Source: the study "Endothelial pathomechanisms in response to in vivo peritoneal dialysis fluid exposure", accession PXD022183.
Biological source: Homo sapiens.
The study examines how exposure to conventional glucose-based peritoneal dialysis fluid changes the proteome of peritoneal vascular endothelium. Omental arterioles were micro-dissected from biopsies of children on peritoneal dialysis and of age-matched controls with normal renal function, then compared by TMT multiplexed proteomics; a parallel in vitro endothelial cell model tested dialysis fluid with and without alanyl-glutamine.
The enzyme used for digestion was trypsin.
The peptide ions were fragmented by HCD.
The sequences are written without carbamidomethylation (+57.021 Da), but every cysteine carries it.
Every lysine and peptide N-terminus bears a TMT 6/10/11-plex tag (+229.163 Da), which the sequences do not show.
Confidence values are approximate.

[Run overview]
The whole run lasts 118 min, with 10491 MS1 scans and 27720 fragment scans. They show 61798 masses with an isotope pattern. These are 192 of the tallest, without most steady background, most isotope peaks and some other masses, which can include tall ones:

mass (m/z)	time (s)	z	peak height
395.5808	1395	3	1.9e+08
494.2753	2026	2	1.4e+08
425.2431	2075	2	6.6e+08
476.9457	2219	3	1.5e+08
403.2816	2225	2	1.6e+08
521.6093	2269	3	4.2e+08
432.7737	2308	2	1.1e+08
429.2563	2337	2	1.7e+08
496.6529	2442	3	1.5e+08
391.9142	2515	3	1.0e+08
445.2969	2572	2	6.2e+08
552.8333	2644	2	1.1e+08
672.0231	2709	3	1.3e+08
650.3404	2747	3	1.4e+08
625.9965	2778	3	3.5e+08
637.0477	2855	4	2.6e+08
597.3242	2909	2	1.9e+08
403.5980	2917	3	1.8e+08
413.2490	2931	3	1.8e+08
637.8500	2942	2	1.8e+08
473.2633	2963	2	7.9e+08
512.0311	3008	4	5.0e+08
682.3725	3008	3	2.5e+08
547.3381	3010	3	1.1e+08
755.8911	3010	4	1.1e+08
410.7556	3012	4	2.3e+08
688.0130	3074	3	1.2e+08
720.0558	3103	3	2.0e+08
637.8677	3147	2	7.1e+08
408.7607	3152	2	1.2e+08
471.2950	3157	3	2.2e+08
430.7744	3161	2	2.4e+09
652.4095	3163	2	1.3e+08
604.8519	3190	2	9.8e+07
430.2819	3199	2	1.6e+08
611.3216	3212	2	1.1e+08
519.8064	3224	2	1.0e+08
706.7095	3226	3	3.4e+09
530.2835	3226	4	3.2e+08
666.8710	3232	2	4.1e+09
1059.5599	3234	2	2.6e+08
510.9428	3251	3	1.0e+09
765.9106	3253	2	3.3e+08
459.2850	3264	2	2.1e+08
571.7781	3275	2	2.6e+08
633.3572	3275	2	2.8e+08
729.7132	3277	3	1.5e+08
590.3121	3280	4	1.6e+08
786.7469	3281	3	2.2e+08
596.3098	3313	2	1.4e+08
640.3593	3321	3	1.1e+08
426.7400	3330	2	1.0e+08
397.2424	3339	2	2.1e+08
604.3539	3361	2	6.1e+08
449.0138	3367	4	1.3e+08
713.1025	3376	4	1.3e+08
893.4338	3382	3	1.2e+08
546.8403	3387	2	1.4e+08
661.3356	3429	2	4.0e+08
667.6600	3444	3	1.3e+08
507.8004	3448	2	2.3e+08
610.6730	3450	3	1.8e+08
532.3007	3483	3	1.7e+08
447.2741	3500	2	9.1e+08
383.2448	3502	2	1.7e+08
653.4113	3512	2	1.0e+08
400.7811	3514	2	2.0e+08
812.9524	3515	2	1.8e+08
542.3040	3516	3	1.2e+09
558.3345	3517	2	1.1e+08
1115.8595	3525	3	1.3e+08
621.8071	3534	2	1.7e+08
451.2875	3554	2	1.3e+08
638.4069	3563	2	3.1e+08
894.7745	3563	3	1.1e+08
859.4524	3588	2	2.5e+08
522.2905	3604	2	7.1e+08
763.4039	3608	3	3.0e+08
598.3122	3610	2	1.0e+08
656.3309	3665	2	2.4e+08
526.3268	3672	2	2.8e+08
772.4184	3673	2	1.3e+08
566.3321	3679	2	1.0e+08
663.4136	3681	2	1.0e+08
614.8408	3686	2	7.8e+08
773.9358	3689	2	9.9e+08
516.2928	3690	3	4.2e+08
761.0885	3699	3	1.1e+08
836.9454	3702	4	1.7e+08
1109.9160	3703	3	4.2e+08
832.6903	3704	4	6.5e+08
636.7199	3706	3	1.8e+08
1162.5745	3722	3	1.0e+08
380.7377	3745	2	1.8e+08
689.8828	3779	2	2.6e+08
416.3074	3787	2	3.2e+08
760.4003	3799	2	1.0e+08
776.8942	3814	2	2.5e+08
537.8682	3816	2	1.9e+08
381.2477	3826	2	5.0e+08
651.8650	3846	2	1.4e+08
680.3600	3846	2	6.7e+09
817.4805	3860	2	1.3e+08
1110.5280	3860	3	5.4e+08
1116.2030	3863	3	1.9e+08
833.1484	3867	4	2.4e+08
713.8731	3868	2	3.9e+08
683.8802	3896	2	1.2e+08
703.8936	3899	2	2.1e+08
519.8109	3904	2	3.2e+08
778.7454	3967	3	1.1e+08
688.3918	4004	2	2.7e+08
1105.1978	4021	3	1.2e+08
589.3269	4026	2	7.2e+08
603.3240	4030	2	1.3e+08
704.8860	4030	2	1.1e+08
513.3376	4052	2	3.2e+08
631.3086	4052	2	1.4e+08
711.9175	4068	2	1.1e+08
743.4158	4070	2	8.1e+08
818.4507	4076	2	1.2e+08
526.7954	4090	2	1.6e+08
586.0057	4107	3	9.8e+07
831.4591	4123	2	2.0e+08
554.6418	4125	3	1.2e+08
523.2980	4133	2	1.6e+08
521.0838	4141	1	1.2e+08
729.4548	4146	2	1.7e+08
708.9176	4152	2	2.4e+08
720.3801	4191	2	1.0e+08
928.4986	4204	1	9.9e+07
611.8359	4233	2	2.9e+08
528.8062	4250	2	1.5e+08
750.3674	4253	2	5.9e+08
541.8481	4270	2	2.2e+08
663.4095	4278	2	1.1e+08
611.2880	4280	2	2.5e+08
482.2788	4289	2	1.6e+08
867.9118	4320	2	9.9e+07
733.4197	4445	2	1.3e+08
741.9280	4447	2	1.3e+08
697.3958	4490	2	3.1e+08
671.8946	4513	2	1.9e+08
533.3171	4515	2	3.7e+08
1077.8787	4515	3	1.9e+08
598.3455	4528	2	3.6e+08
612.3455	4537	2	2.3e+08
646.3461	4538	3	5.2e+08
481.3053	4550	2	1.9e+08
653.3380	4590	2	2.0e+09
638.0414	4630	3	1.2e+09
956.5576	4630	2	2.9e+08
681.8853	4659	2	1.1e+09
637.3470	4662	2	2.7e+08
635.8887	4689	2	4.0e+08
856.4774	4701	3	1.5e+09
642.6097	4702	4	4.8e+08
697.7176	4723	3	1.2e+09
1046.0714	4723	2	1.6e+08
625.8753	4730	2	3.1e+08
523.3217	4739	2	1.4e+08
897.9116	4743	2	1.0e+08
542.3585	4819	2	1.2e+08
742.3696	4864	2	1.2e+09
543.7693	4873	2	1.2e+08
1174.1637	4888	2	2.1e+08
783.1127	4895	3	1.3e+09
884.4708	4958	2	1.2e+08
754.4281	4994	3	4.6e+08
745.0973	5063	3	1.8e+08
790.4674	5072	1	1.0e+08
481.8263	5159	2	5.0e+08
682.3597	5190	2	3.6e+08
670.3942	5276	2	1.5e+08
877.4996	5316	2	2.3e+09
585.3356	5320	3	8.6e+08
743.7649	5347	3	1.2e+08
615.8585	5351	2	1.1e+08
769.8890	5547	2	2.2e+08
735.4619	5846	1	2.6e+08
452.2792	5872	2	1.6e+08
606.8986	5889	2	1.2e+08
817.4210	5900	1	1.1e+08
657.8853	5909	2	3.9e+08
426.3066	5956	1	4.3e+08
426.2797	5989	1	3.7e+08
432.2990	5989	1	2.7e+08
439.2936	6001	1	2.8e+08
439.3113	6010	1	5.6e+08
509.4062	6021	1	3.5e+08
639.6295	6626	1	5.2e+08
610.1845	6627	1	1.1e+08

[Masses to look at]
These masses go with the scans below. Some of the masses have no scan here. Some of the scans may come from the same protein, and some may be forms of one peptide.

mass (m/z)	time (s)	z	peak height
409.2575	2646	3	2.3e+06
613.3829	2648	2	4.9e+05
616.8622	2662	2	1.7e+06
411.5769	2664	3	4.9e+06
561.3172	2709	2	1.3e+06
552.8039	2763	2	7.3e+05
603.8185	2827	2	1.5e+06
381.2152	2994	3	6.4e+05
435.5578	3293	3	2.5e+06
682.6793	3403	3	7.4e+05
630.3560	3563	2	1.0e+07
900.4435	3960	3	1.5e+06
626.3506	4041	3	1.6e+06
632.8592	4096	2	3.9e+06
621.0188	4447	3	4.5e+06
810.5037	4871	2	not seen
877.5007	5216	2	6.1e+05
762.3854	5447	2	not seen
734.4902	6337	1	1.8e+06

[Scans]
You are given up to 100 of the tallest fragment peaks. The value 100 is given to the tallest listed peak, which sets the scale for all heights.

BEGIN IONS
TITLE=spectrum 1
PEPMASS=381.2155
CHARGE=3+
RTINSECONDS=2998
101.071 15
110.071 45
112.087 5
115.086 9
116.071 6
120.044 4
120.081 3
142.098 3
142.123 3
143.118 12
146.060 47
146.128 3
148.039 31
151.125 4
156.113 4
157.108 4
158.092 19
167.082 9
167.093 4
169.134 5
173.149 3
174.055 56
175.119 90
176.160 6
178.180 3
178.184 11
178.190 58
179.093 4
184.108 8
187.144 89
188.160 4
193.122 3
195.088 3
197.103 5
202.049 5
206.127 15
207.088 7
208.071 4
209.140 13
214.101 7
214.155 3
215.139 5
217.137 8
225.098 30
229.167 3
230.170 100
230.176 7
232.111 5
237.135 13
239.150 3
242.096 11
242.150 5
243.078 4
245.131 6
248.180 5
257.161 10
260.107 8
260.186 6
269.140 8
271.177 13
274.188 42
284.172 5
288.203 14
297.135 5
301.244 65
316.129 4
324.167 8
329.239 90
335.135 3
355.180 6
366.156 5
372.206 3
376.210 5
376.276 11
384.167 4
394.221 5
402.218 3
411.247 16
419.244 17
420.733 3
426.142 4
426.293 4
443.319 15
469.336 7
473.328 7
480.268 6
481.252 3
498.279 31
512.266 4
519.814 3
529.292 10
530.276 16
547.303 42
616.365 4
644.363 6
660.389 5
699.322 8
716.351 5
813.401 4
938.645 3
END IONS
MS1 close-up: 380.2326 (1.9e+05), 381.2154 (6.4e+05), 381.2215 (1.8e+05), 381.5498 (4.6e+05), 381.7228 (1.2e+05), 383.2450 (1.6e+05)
Interpreted peaks:
m/z 230.170: tag ion
m/z 329.239: b1
m/z 175.119: y1
m/z 301.244: a1
m/z 110.071: imm. H
m/z 274.188: y2
m/z 498.279: y4
m/z 158.092: y1-NH3
m/z 411.247: y3
m/z 206.127: y3^2+
m/z 257.161: y2-NH3
m/z 699.322: y5-NH3
m/z 324.167: SHV internal
m/z 480.268: y4-H2O
m/z 644.363: b3
m/z 394.221: y3-NH3
m/z 112.087: imm. R-NH3
m/z 716.351: y5
m/z 426.293: b2
m/z 616.365: a3
m/z 813.401: y6
m/z 157.108: y1-H2O
m/z 481.252: y4-NH3
Matches:
* VPW[Dioxidation]SHVR [90%]

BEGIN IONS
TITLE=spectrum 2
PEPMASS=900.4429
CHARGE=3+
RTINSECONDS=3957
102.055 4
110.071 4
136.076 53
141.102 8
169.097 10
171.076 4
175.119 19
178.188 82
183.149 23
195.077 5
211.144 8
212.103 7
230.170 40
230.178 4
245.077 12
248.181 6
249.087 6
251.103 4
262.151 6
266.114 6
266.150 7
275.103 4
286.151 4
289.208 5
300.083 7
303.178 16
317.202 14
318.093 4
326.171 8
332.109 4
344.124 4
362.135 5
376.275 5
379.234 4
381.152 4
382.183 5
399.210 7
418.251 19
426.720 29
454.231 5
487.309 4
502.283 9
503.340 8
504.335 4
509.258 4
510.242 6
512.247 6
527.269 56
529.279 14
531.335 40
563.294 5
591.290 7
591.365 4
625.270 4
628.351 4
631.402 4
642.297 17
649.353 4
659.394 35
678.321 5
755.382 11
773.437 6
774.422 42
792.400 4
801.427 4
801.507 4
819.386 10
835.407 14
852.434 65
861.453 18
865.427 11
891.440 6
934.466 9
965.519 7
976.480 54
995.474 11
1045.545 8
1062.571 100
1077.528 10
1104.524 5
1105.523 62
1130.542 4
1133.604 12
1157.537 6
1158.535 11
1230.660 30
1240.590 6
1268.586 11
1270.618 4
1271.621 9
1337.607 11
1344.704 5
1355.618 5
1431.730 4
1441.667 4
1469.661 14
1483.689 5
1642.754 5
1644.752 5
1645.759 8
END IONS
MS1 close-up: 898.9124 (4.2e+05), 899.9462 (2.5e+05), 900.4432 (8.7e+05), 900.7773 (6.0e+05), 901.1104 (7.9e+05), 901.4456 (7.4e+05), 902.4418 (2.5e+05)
Interpreted peaks:
m/z 1062.571: y9
m/z 852.434: y7
m/z 1105.523: b8
m/z 527.269: y4
m/z 976.480: b7
m/z 136.076: imm. Y
m/z 774.422: b5
m/z 230.170: tag ion
m/z 531.335: b3
m/z 659.394: b4
m/z 1230.660: y11
m/z 426.720: y7^2+
m/z 183.149: PL-CO internal
m/z 418.251: b2
m/z 175.119: y1
m/z 861.453: b6
m/z 642.297: y5
m/z 835.407: y7-NH3
m/z 1469.661: b11
m/z 317.202: b1
m/z 245.077: DE internal
m/z 1133.604: y10
m/z 1337.607: b10-H2O
m/z 755.382: y6
m/z 1268.586: b9
m/z 1077.528: a8
m/z 169.097: PA internal
m/z 141.102: PA-CO internal
m/z 503.340: a3
m/z 211.144: PL internal
m/z 326.171: PLD internal
m/z 1045.545: y9-NH3
m/z 266.150: PAP internal
m/z 399.210: y3
m/z 965.519: y8
m/z 300.083: DSD-H2O internal
m/z 212.103: NP internal
m/z 591.290: PLDQH internal
m/z 262.151: y2
m/z 510.242: y4-NH3
m/z 1240.590: a9
m/z 1355.618: b10
m/z 382.183: y3-NH3
m/z 454.231: PLDQ internal
m/z 1344.704: y12
m/z 678.321: PLDQHS internal
m/z 289.208: a1
m/z 1441.667: a11
m/z 318.093: DSD internal
m/z 631.402: a4
m/z 509.258: y4-H2O
m/z 625.270: y5-NH3
m/z 1431.730: y13
m/z 379.234: PAPL internal
m/z 110.071: imm. H
m/z 251.103: YS internal
m/z 102.055: imm. E
m/z 381.152: DQH internal
m/z 332.109: SDE internal
Matches:
* STLQDSDEYSNPAPLPLDQHSR [99%]

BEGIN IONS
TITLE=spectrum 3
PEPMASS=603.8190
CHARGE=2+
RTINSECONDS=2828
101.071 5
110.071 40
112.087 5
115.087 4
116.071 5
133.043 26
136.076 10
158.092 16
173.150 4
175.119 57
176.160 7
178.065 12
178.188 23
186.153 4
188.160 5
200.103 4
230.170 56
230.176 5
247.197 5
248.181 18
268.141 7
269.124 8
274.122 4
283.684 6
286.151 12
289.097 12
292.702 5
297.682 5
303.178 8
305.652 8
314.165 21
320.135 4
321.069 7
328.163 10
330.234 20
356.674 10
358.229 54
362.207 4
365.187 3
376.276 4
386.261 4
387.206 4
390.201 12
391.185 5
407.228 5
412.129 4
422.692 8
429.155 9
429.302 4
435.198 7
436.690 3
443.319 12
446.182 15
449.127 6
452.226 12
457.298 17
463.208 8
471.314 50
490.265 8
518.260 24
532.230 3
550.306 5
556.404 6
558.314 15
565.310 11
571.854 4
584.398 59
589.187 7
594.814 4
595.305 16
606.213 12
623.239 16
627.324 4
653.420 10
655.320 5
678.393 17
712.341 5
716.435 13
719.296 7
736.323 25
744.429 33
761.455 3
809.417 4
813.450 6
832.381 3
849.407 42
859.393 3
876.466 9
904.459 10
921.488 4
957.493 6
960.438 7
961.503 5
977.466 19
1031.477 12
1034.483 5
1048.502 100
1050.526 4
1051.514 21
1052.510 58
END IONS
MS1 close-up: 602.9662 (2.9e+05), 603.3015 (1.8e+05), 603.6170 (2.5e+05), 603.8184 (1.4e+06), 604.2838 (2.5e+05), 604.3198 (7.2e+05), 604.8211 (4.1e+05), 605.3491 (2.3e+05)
Interpreted peaks:
m/z 584.398: b3
m/z 175.119: y1
m/z 230.170: tag ion
m/z 358.229: b1
m/z 471.314: b2
m/z 849.407: y6
m/z 744.429: b4
m/z 133.043: imm. C(cam)
m/z 736.323: y5
m/z 330.234: a1
m/z 595.305: parent-NH3^2+
m/z 623.239: y4
m/z 158.092: y1-NH3
m/z 446.182: y3-NH3
m/z 716.435: a4
m/z 286.151: y2-NH3
m/z 606.213: y4-NH3
m/z 443.319: a2
m/z 904.459: b5
m/z 876.466: a5
m/z 463.208: y3
m/z 303.178: y2
m/z 719.296: y5-NH3
m/z 449.127: CCQ internal
m/z 556.404: a3
m/z 112.087: imm. R-NH3
m/z 101.071: imm. Q
m/z 387.206: ILC internal
m/z 594.814: parent-H2O^2+
m/z 832.381: y6-NH3
Matches:
* QILCCQR [99%]

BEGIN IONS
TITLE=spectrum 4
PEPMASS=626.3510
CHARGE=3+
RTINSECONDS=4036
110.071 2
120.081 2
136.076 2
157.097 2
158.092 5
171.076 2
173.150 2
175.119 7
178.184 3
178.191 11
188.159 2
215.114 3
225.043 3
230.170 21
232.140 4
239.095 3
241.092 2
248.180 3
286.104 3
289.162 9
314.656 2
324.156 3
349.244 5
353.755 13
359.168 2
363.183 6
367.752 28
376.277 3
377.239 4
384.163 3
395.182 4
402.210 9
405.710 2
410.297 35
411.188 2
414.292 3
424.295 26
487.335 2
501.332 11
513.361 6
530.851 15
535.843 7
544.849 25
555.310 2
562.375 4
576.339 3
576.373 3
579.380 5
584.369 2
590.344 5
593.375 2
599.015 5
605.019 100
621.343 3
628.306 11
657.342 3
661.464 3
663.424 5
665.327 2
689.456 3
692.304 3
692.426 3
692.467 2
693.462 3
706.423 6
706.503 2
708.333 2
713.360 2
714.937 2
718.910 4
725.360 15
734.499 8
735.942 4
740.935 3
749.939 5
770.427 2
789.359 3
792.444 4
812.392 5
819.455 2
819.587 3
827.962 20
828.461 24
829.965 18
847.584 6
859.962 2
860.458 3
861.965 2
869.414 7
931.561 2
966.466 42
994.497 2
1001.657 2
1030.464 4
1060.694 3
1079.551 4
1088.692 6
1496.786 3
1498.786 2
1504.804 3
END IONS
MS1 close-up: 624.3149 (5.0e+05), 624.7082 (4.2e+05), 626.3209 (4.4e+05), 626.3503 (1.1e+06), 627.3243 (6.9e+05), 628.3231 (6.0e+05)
Interpreted peaks:
m/z 605.019: parent-CH4SO^3+
m/z 966.466: y10-CH4SO
m/z 367.752: b2^2+
m/z 424.295: b3^2+
m/z 544.849: b6^2+
m/z 230.170: tag ion
m/z 725.360: y7-CH4SO
m/z 628.306: y6-CH4SO
m/z 501.332: b5^2+
m/z 402.210: y4-CH4SO
m/z 734.499: b2
m/z 175.119: y1
m/z 535.843: b6-H2O^2+
m/z 869.414: y9-CH4SO
m/z 847.584: b3
m/z 706.423: b9^2+
m/z 1088.692: b6
m/z 363.183: y7-CH4SO^2+
m/z 158.092: y1-NH3
m/z 349.244: a1
m/z 812.392: y8-CH4SO
m/z 749.939: b10^2+
m/z 1030.464: y10
m/z 377.239: b1
m/z 1079.551: y11-CH4SO
m/z 232.140: y2
m/z 395.182: y7^2+
m/z 692.304: y6
m/z 789.359: y7
m/z 215.114: y2-NH3
m/z 1060.694: a6
m/z 740.935: b10-H2O^2+
m/z 819.587: a3
m/z 324.156: PPE internal
m/z 1001.657: b5
m/z 584.369: b7-H2O^2+
m/z 706.503: a2
m/z 120.081: imm. F
m/z 411.188: SPPE internal
m/z 593.375: b7^2+
Matches:
* FKIPGSPPESM[Oxidation]GR [99%]

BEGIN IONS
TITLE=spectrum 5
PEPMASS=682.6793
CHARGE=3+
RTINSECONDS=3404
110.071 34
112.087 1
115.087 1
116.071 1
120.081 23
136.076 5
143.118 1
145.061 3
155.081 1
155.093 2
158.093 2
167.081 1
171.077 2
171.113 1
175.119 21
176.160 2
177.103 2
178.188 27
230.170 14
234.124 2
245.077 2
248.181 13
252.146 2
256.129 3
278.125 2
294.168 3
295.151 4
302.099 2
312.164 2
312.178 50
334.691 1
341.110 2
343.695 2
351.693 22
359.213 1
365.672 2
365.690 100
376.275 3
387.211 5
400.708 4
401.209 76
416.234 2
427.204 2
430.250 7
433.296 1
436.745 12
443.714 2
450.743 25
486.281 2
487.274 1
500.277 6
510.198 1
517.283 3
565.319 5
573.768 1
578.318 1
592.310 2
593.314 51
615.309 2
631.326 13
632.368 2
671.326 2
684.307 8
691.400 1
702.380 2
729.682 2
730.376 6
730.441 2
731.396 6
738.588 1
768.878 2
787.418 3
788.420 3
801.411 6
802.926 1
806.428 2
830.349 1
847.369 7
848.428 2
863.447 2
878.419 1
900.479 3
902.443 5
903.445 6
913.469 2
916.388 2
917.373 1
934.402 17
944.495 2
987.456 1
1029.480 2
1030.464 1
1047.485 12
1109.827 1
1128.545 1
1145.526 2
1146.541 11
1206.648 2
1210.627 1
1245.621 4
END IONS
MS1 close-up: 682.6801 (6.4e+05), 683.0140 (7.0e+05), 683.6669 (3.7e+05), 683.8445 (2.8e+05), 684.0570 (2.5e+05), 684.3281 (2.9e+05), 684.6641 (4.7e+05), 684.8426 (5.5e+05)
Interpreted peaks:
m/z 365.690: b4^2+
m/z 401.209: b5^2+
m/z 593.314: b3
m/z 312.178: y2
m/z 110.071: imm. H
m/z 450.743: b6^2+
m/z 175.119: y1
m/z 934.402: y8
m/z 230.170: tag ion
m/z 1047.485: y9
m/z 684.307: y6
m/z 847.369: y7
m/z 430.250: b2
m/z 801.411: b5
m/z 500.277: b7^2+
m/z 730.376: b4
m/z 565.319: a3
m/z 136.076: imm. Y
m/z 295.151: y2-NH3
m/z 1245.621: y11
m/z 900.479: b6
m/z 294.168: y2-H2O
m/z 158.093: y1-NH3
m/z 1029.480: y9-H2O
m/z 702.380: a4
m/z 245.077: ED internal
m/z 427.204: y3
m/z 916.388: y8-H2O
m/z 359.213: b1
m/z 143.118: AV-CO internal
m/z 1128.545: y10-H2O
m/z 917.373: y8-NH3
m/z 171.113: AV internal
m/z 1030.464: y9-NH3
m/z 112.087: imm. R-NH3
m/z 830.349: y7-NH3
Matches:
* EAYHAVVLSYGAEDHR [99%]

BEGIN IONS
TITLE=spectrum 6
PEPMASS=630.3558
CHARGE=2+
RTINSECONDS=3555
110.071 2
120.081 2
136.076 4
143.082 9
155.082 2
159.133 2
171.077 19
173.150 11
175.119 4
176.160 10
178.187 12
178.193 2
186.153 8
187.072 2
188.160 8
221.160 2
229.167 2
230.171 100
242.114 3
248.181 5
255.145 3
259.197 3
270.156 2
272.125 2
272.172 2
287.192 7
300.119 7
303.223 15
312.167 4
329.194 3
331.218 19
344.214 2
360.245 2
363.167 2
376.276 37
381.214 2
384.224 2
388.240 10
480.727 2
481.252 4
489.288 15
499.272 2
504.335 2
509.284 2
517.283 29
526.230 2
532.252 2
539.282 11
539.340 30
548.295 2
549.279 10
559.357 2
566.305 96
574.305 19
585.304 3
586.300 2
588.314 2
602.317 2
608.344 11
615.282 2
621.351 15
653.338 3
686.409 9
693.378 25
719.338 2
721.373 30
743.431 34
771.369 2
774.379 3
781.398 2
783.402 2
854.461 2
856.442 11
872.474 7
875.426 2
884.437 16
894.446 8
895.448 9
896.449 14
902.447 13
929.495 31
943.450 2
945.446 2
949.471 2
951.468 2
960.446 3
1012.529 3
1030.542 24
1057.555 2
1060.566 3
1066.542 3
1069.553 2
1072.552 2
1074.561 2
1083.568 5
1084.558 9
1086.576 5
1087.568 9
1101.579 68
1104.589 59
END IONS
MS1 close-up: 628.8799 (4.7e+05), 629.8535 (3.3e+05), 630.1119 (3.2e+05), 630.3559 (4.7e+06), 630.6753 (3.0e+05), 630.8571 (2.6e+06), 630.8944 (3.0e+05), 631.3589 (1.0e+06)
Interpreted peaks:
m/z 230.171: tag ion
m/z 376.276: y1
m/z 743.431: y4
m/z 929.495: y6
m/z 721.373: b5
m/z 539.340: y2
m/z 517.283: b3
m/z 693.378: a5
m/z 574.305: b4
m/z 331.218: b1
m/z 884.437: b6
m/z 489.288: a3
m/z 303.223: a1
m/z 621.351: parent-H2O^2+
m/z 856.442: a6
m/z 388.240: b2
m/z 686.409: y3
m/z 872.474: y5
m/z 136.076: imm. Y
m/z 499.272: b3-H2O
m/z 854.461: y5-H2O
m/z 360.245: a2
m/z 120.081: imm. F
Matches:
* TGEGFYK [99%]

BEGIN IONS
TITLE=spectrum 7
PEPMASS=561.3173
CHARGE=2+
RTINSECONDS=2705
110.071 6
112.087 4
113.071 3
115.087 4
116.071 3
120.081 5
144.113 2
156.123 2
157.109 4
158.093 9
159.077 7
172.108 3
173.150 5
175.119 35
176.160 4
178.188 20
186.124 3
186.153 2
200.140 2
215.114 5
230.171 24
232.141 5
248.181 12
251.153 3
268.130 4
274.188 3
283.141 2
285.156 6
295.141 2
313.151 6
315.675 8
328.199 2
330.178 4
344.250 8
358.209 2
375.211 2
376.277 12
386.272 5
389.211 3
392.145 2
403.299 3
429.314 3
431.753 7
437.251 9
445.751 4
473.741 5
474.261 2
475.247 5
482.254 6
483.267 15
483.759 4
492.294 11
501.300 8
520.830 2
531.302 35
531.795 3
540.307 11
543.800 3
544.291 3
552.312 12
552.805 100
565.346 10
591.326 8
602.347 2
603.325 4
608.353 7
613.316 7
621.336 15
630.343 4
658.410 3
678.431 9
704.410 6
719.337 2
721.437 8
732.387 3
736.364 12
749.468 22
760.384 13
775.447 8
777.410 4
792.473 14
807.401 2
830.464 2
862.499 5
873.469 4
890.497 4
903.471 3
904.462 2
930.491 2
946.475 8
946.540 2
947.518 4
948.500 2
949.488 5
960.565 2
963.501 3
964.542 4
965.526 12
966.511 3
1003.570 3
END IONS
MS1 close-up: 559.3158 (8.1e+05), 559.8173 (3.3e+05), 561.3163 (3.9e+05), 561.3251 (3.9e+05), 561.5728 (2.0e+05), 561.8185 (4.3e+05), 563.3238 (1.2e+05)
Interpreted peaks:
m/z 552.805: parent-NH3^2+
m/z 175.119: y1
m/z 230.171: tag ion
m/z 621.336: y5
m/z 760.384: b4-NH3
m/z 736.364: y6
m/z 552.312: parent-H2O^2+
m/z 492.294: y4
m/z 158.093: y1-NH3
m/z 501.300: b2
m/z 613.316: b3-NH3
m/z 386.272: b1
m/z 215.114: y2-NH3
m/z 120.081: imm. F
m/z 232.141: y2
m/z 862.499: a5
m/z 873.469: b5-NH3
m/z 445.751: b5^2+
m/z 947.518: b6
m/z 777.410: b4
m/z 890.497: b5
m/z 157.109: y1-H2O
m/z 630.343: b3
m/z 603.325: y5-H2O
m/z 112.087: imm. R-NH3
m/z 389.211: b4^2+
m/z 719.337: y6-NH3
m/z 602.347: a3
m/z 930.491: b6-NH3
m/z 328.199: y3-NH3
m/z 392.145: DEF internal
m/z 474.261: b6^2+
Matches:
* RDEFLGR [99%]

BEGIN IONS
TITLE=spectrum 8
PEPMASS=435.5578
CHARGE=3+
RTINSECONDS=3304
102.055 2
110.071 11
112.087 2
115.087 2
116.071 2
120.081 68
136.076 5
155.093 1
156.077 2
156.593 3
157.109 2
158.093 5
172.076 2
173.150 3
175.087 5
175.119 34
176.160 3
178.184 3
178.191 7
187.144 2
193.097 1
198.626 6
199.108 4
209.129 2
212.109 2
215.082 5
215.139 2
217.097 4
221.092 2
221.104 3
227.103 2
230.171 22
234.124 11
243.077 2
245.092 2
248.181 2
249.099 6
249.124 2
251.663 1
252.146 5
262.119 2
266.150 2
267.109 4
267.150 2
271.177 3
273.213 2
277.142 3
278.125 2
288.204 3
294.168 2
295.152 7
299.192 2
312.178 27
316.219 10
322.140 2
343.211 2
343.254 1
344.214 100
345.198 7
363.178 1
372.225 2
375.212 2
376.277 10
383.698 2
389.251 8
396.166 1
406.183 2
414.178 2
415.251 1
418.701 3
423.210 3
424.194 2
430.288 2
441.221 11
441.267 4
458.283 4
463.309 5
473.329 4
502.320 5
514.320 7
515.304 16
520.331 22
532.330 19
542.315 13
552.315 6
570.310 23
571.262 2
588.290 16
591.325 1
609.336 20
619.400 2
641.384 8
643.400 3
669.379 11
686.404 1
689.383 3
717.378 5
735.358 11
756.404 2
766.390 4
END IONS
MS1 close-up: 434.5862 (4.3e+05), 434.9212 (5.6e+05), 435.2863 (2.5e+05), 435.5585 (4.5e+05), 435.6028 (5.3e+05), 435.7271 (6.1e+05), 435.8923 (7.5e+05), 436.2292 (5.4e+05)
Interpreted peaks:
m/z 344.214: b1
m/z 120.081: imm. F
m/z 175.119: y1
m/z 312.178: y2
m/z 570.310: b3
m/z 230.171: tag ion
m/z 588.290: y4
m/z 542.315: a3
m/z 110.071: imm. H
m/z 735.358: y5
m/z 441.221: y3
m/z 316.219: a1
m/z 295.152: y2-NH3
m/z 249.099: EH-H2O internal
m/z 158.093: y1-NH3
m/z 717.378: b4
m/z 441.267: b2
m/z 267.109: EH internal
m/z 199.108: PE-CO internal
m/z 689.383: a4
m/z 423.210: y3-H2O
m/z 156.593: y2^2+
m/z 112.087: imm. R-NH3
m/z 294.168: y2-H2O
m/z 414.178: FEH internal
m/z 157.109: y1-H2O
m/z 102.055: imm. E
m/z 424.194: y3-NH3
m/z 227.103: PE internal
m/z 571.262: y4-NH3
m/z 212.109: y3-H2O^2+
m/z 396.166: FEH-H2O internal
Matches:
* NPEFFEHR [99%]

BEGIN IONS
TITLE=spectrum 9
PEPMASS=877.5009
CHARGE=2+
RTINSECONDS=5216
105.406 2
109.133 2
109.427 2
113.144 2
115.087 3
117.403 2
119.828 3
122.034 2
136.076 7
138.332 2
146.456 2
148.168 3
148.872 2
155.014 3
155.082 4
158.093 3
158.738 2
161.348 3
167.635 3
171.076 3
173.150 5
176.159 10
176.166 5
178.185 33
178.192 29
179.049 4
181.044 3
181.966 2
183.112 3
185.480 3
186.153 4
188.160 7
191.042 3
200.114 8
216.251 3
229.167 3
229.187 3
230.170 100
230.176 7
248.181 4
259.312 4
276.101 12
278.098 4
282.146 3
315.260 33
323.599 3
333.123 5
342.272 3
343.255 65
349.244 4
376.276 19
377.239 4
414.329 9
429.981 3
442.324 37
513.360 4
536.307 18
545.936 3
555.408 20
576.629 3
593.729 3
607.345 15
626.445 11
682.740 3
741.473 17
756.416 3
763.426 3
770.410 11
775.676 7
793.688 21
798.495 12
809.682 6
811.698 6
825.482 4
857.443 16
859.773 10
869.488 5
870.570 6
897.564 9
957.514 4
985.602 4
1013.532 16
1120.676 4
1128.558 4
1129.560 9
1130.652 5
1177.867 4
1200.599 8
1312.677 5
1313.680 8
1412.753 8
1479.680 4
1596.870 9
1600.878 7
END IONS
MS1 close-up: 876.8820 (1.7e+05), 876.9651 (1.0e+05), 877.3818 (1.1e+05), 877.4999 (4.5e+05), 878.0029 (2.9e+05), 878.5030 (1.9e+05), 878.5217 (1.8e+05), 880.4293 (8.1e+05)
Interpreted peaks:
m/z 230.170: tag ion
m/z 343.255: b1
m/z 442.324: b2
m/z 315.260: a1
m/z 555.408: b3
m/z 376.276: y1
m/z 536.307: y2
m/z 741.473: b5
m/z 1013.532: y7
m/z 857.443: y5
m/z 607.345: y3
m/z 798.495: b6
m/z 770.410: y4
m/z 626.445: b4
m/z 897.564: b7
m/z 414.329: a2
m/z 136.076: imm. Y
m/z 1312.677: y10
m/z 1128.558: y8
Matches:
* LVLADGVSYACK [99%]

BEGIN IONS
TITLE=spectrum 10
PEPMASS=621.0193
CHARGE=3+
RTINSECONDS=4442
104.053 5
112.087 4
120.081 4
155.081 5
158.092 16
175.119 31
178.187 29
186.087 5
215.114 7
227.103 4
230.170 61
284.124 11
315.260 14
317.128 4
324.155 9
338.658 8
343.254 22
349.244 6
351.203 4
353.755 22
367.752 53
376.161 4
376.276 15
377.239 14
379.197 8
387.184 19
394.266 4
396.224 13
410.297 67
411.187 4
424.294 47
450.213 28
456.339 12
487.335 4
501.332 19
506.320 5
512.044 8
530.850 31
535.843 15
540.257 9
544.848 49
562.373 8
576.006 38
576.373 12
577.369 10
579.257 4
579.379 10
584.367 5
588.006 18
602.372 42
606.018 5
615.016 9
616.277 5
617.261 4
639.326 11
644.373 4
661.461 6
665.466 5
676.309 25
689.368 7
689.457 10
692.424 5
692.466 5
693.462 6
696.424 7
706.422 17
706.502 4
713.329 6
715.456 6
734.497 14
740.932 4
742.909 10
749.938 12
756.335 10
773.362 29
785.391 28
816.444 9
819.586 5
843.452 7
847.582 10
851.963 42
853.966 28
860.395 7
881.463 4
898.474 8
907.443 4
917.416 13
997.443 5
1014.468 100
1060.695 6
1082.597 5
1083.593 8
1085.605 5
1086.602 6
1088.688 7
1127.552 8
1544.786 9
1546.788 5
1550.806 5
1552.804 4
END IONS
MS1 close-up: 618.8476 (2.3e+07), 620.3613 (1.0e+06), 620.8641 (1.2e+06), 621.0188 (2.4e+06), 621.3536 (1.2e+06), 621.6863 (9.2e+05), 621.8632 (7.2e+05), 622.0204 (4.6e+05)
Relative to scan 4, this peptide measures about 16.00 Da lighter. The peaks in common include that scan's b3, b3^2+, b5^2+, b6, b6^2+, b9^2+, b10^2+ and y1. Moved by the same mass, divided by the ion's charge: that scan's y6 to 676.309, y7 to 773.362, y7^2+ to 387.184, y10 to 1014.468.
Interpreted peaks:
m/z 1014.468: y10
m/z 230.170: tag ion
m/z 367.752: b2^2+
m/z 544.848: b6^2+
m/z 424.294: b3^2+
m/z 175.119: y1
m/z 773.362: y7
m/z 450.213: y4
m/z 676.309: y6
m/z 501.332: b5^2+
m/z 387.184: y7^2+
m/z 706.422: b9^2+
m/z 158.092: y1-NH3
m/z 535.843: b6-H2O^2+
m/z 734.497: b2
m/z 377.239: b1
m/z 917.416: y9
m/z 749.938: b10^2+
m/z 756.335: y7-NH3
m/z 742.909: y12^2+
m/z 847.582: b3
m/z 615.016: parent-H2O^3+
m/z 324.155: PPE internal
m/z 1127.552: y11
m/z 338.658: y6^2+
m/z 215.114: y2-NH3
m/z 1088.688: b6
m/z 860.395: y8
m/z 349.244: a1
m/z 1060.695: a6
m/z 104.053: imm. M
m/z 819.586: a3
m/z 997.443: y10-NH3
m/z 155.081: PG internal
m/z 584.367: b7-H2O^2+
m/z 411.187: SPPE internal
m/z 740.932: b10-H2O^2+
m/z 579.257: y5
m/z 112.087: imm. R-NH3
m/z 227.103: PE internal
m/z 120.081: imm. F
m/z 706.502: a2
Matches:
* FKIPGSPPESMGR [99%]

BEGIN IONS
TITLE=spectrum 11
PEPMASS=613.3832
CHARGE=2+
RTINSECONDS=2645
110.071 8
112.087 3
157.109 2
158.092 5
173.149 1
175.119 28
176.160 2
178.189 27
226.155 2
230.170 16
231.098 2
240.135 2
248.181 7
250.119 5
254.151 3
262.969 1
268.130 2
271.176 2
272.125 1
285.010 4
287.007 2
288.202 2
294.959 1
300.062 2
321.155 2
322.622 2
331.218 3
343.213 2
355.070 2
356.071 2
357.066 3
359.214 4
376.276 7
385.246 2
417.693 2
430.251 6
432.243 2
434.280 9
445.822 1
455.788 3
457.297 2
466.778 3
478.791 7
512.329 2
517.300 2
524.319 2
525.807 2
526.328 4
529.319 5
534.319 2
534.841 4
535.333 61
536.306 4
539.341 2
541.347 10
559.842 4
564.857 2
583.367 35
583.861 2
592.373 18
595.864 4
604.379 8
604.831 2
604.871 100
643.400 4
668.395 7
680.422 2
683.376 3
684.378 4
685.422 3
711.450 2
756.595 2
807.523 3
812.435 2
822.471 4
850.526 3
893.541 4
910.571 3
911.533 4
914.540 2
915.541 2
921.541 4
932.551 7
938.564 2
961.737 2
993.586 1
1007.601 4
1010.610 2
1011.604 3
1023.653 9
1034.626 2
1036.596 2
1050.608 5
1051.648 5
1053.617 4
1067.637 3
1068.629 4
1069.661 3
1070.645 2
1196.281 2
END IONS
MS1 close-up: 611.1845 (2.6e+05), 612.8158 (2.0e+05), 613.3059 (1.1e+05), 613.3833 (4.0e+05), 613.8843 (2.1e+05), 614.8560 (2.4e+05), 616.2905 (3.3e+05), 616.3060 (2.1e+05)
Interpreted peaks:
m/z 604.871: parent-NH3^2+
m/z 175.119: y1
m/z 230.170: tag ion
m/z 541.347: y5
m/z 434.280: y8^2+
m/z 1023.653: a8
m/z 604.379: parent-H2O^2+
m/z 668.395: b4-NH3
m/z 430.251: b2
m/z 1051.648: b8
m/z 158.092: y1-NH3
m/z 529.319: b3
m/z 359.214: b1
m/z 526.328: b8^2+
m/z 822.471: b6-NH3
m/z 921.541: b7-NH3
m/z 685.422: b4
m/z 112.087: imm. R-NH3
m/z 850.526: y8-NH3
m/z 910.571: a7
m/z 254.151: PGV internal
m/z 331.218: a1
m/z 157.109: y1-H2O
m/z 938.564: b7
m/z 343.213: b4^2+
m/z 524.319: y5-NH3
m/z 1034.626: b8-NH3
m/z 271.176: y5^2+
m/z 288.202: y2
m/z 680.422: y6-NH3
Matches:
* EAVRPGVLR [95%]

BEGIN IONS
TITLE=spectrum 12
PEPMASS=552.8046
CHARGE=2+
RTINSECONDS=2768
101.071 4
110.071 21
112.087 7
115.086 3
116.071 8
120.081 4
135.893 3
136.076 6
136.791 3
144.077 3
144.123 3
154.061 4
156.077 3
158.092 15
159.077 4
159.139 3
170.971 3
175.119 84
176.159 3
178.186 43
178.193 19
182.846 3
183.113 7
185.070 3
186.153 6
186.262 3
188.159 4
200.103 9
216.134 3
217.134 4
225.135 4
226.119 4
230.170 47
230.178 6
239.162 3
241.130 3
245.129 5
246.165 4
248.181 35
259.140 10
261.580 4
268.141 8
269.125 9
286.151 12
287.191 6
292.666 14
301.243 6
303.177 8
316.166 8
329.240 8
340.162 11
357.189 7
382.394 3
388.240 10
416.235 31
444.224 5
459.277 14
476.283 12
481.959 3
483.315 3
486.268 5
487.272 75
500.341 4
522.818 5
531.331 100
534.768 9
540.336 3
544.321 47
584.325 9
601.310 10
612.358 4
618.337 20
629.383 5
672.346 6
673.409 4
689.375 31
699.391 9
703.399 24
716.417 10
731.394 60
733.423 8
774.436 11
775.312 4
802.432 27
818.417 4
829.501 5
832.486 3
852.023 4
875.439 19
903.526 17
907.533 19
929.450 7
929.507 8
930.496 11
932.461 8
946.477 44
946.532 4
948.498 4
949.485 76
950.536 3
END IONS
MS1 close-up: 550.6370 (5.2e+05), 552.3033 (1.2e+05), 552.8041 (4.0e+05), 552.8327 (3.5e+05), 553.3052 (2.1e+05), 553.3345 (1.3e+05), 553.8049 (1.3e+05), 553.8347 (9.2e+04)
Interpreted peaks:
m/z 175.119: y1
m/z 487.272: b3
m/z 731.394: b5
m/z 230.170: tag ion
m/z 689.375: y6
m/z 416.235: b2
m/z 802.432: b6
m/z 703.399: a5
m/z 618.337: y5
m/z 158.092: y1-NH3
m/z 459.277: a3
m/z 286.151: y2-NH3
m/z 930.496: b7
m/z 774.436: a6
m/z 388.240: a2
m/z 601.310: y5-NH3
m/z 584.325: b4
m/z 303.177: y2
m/z 316.166: APF internal
m/z 112.087: imm. R-NH3
m/z 357.189: y3-NH3
m/z 672.346: y6-NH3
m/z 287.191: b1
m/z 444.224: PFAQ internal
m/z 101.071: imm. Q
m/z 818.417: y7
m/z 120.081: imm. F
Matches:
* GEAPFAQR [99%]

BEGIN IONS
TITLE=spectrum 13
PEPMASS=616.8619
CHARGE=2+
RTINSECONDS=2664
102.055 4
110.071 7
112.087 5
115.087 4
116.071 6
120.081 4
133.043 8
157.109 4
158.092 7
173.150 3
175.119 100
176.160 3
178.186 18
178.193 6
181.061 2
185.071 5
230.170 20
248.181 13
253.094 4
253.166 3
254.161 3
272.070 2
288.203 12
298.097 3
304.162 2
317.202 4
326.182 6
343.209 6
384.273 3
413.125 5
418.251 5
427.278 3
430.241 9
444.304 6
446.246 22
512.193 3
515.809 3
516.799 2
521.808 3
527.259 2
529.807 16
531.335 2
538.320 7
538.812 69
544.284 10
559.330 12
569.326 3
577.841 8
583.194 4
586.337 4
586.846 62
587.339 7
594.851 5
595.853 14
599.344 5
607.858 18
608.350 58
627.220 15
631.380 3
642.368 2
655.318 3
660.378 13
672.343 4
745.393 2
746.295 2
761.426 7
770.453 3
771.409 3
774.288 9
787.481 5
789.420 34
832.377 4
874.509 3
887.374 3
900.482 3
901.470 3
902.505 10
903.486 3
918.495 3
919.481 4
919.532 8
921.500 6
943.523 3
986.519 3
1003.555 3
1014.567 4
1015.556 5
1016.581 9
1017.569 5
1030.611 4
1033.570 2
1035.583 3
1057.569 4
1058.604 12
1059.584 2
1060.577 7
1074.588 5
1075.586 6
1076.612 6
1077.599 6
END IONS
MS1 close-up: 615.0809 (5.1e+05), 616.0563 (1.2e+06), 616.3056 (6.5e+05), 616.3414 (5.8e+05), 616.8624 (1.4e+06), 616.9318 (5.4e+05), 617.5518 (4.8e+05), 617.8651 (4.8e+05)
Interpreted peaks:
m/z 175.119: y1
m/z 608.350: parent-NH3^2+
m/z 789.420: b5
m/z 446.246: b2
m/z 230.170: tag ion
m/z 607.858: parent-H2O^2+
m/z 529.807: b7^2+
m/z 660.378: b4
m/z 1058.604: b7
m/z 559.330: b3
m/z 902.505: b6
m/z 158.092: y1-NH3
m/z 761.426: a5
m/z 444.304: y3
m/z 787.481: y6
m/z 418.251: a2
m/z 112.087: imm. R-NH3
m/z 102.055: imm. E
m/z 1030.611: a7
m/z 317.202: b1
m/z 157.109: y1-H2O
m/z 874.509: a6
m/z 770.453: y6-NH3
m/z 771.409: b5-H2O
m/z 427.278: y3-NH3
m/z 642.368: b4-H2O
m/z 531.335: a3
Matches:
* SEITELRR [99%]

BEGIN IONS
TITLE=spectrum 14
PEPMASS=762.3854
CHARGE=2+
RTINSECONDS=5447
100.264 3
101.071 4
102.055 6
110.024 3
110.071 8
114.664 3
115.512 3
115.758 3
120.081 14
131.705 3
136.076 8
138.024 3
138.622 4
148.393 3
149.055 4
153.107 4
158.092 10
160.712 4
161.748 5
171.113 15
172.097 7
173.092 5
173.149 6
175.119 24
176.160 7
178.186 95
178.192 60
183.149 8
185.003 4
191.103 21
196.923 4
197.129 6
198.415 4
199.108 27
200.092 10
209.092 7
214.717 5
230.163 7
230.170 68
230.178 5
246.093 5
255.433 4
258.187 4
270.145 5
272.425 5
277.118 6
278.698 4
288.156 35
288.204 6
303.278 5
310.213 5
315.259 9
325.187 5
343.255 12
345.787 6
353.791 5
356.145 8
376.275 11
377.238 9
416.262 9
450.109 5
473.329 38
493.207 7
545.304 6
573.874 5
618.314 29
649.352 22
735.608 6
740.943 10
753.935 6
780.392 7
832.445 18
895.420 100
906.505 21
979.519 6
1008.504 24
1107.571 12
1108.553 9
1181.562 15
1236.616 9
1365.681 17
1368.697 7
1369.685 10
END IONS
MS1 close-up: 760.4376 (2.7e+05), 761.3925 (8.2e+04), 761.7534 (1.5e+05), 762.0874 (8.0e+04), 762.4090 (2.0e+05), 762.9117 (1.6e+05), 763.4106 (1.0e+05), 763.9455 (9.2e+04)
Interpreted peaks:
m/z 895.420: b6
m/z 230.170: tag ion
m/z 288.156: y3
m/z 1008.504: b7
m/z 649.352: b4
m/z 191.103: y2
m/z 120.081: imm. F
m/z 1107.571: b8
m/z 1236.616: b9
m/z 377.238: b1
m/z 780.392: b5
m/z 102.055: imm. E
m/z 173.092: y2-H2O
m/z 270.145: y3-H2O
Matches:
* FGTNMDIVEPTA [99%]

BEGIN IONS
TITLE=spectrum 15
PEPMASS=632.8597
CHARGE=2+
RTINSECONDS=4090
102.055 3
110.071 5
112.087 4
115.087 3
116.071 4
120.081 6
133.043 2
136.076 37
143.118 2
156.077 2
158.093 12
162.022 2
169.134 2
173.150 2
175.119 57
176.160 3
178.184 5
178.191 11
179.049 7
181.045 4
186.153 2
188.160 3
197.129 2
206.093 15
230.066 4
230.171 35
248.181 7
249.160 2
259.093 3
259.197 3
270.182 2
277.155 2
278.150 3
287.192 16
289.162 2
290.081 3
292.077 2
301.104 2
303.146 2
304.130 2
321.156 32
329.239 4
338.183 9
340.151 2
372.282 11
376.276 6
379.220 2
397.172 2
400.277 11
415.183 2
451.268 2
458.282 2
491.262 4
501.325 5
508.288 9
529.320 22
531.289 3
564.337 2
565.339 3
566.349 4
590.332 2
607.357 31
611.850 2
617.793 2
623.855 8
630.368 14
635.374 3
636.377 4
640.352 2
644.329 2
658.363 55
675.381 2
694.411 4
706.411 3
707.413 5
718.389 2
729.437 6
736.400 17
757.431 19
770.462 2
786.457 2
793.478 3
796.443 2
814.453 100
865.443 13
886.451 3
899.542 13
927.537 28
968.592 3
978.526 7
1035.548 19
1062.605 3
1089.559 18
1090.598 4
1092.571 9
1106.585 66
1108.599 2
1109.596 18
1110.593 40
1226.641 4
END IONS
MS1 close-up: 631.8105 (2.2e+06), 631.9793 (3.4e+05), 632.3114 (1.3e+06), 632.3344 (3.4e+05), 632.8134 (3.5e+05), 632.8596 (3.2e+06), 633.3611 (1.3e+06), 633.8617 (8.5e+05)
Interpreted peaks:
m/z 814.453: b6
m/z 175.119: y1
m/z 658.363: b4
m/z 136.076: imm. Y
m/z 230.171: tag ion
m/z 321.156: y2-NH3
m/z 607.357: y5
m/z 927.537: b7
m/z 529.320: b3
m/z 757.431: b5
m/z 736.400: y6
m/z 287.192: b1
m/z 630.368: a4
m/z 865.443: y7
m/z 899.542: a7
m/z 158.093: y1-NH3
m/z 400.277: b2
m/z 372.282: a2
m/z 338.183: y2
m/z 508.288: y4
m/z 623.855: parent-H2O^2+
m/z 978.526: y8
m/z 729.437: a5
m/z 501.325: a3
m/z 491.262: y4-NH3
m/z 112.087: imm. R-NH3
m/z 1090.598: b8
m/z 102.055: imm. E
m/z 259.093: EE internal
m/z 259.197: a1
m/z 1062.605: a8
m/z 270.182: VGI internal
m/z 718.389: y6-H2O
m/z 277.155: IY internal
m/z 786.457: a6
m/z 796.443: b6-H2O
m/z 249.160: IY-CO internal
m/z 451.268: y3
m/z 640.352: b4-H2O
m/z 415.183: EEVG internal
m/z 590.332: y5-NH3
Matches:
* GIEEVGIYR [99%]

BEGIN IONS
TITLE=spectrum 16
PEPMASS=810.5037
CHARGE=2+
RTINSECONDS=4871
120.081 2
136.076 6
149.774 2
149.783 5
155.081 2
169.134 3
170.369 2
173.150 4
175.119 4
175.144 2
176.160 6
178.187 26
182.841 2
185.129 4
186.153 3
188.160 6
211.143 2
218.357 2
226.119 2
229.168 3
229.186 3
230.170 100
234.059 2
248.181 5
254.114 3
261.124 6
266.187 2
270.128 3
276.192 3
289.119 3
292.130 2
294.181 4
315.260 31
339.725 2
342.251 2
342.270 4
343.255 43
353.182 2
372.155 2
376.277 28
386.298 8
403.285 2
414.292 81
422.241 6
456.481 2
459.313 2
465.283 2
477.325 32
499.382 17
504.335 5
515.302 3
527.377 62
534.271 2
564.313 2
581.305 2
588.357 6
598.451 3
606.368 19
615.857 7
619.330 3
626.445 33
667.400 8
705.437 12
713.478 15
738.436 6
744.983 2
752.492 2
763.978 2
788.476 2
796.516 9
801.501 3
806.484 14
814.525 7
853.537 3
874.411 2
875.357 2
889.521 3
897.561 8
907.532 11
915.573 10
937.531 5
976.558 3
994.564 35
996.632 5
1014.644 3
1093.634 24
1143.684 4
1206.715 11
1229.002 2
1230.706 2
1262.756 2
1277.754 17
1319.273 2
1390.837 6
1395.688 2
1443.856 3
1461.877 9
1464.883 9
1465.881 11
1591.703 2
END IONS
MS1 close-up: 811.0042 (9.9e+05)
Interpreted peaks:
m/z 230.170: tag ion
m/z 414.292: b2
m/z 527.377: b3
m/z 343.255: b1
m/z 994.564: y7
m/z 626.445: b4
m/z 477.325: y2
m/z 315.260: a1
m/z 376.277: y1
m/z 1093.634: y8
m/z 606.368: y3
m/z 1277.754: y10
m/z 499.382: a3
m/z 713.478: b5
m/z 806.484: y5
m/z 705.437: y4
m/z 1206.715: y9
m/z 907.532: y6
m/z 915.573: b7
m/z 796.516: b6-H2O
m/z 897.561: b7-H2O
m/z 386.298: a2
m/z 814.525: b6
m/z 588.357: y3-H2O
m/z 996.632: b8-H2O
m/z 1143.684: b9
m/z 185.129: AI internal
m/z 976.558: y7-H2O
m/z 1014.644: b8
m/z 598.451: a4
m/z 801.501: parent-H2O^2+
m/z 889.521: y6-H2O
m/z 788.476: y5-H2O
m/z 459.313: y2-H2O
Matches:
* IAIVSTTVETK [99%]

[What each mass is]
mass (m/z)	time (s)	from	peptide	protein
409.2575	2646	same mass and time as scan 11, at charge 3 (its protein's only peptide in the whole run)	EAVRPGVLR	ADO (rests on one peptide)
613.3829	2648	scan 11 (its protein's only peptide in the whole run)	EAVRPGVLR	ADO (rests on one peptide)
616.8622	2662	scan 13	SEITELRR	KRT10 (or a close relative), a contaminant
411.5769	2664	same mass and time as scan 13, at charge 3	SEITELRR	KRT10 (or a close relative), a contaminant
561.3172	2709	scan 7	RDEFLGR	CLPB
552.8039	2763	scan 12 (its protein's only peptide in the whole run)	GEAPFAQR	COA3 (rests on one peptide)
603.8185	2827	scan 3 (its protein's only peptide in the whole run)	QILCCQR	LPAR1 (rests on one peptide)
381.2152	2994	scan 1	VPW[Dioxidation]SHVR	NPEPL1
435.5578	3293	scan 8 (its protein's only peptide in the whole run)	NPEFFEHR	PAPSS1 (rests on one peptide)
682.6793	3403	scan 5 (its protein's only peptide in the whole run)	EAYHAVVLSYGAEDHR	FDXR (rests on one peptide)
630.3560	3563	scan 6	TGEGFYK	HADH
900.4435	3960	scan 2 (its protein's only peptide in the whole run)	STLQDSDEYSNPAPLPLDQHSR	LPXN (rests on one peptide)
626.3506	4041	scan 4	FKIPGSPPESM[Oxidation]GR	GDI2
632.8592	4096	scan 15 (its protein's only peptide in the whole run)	GIEEVGIYR	ABR (rests on one peptide)
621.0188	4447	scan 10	FKIPGSPPESMGR	GDI2
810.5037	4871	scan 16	IAIVSTTVETK	GDI2
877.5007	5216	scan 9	LVLADGVSYACK	NPEPL1
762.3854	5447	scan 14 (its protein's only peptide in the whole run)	FGTNMDIVEPTA	PRKAR2B (rests on one peptide)
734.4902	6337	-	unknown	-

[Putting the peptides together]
- Scans 1 and 9: 2 peptides of Probable aminopeptidase NPEPL1 (NPEPL1, Q8NDH3). These scans cover residues 34-40 and 347-358 of its 523 residues.
- Scans 4, 10 and 16: 2 peptides of Rab GDP dissociation inhibitor beta (GDI2, P50395). These scans cover residues 56-68 and 350-360 of its 445 residues.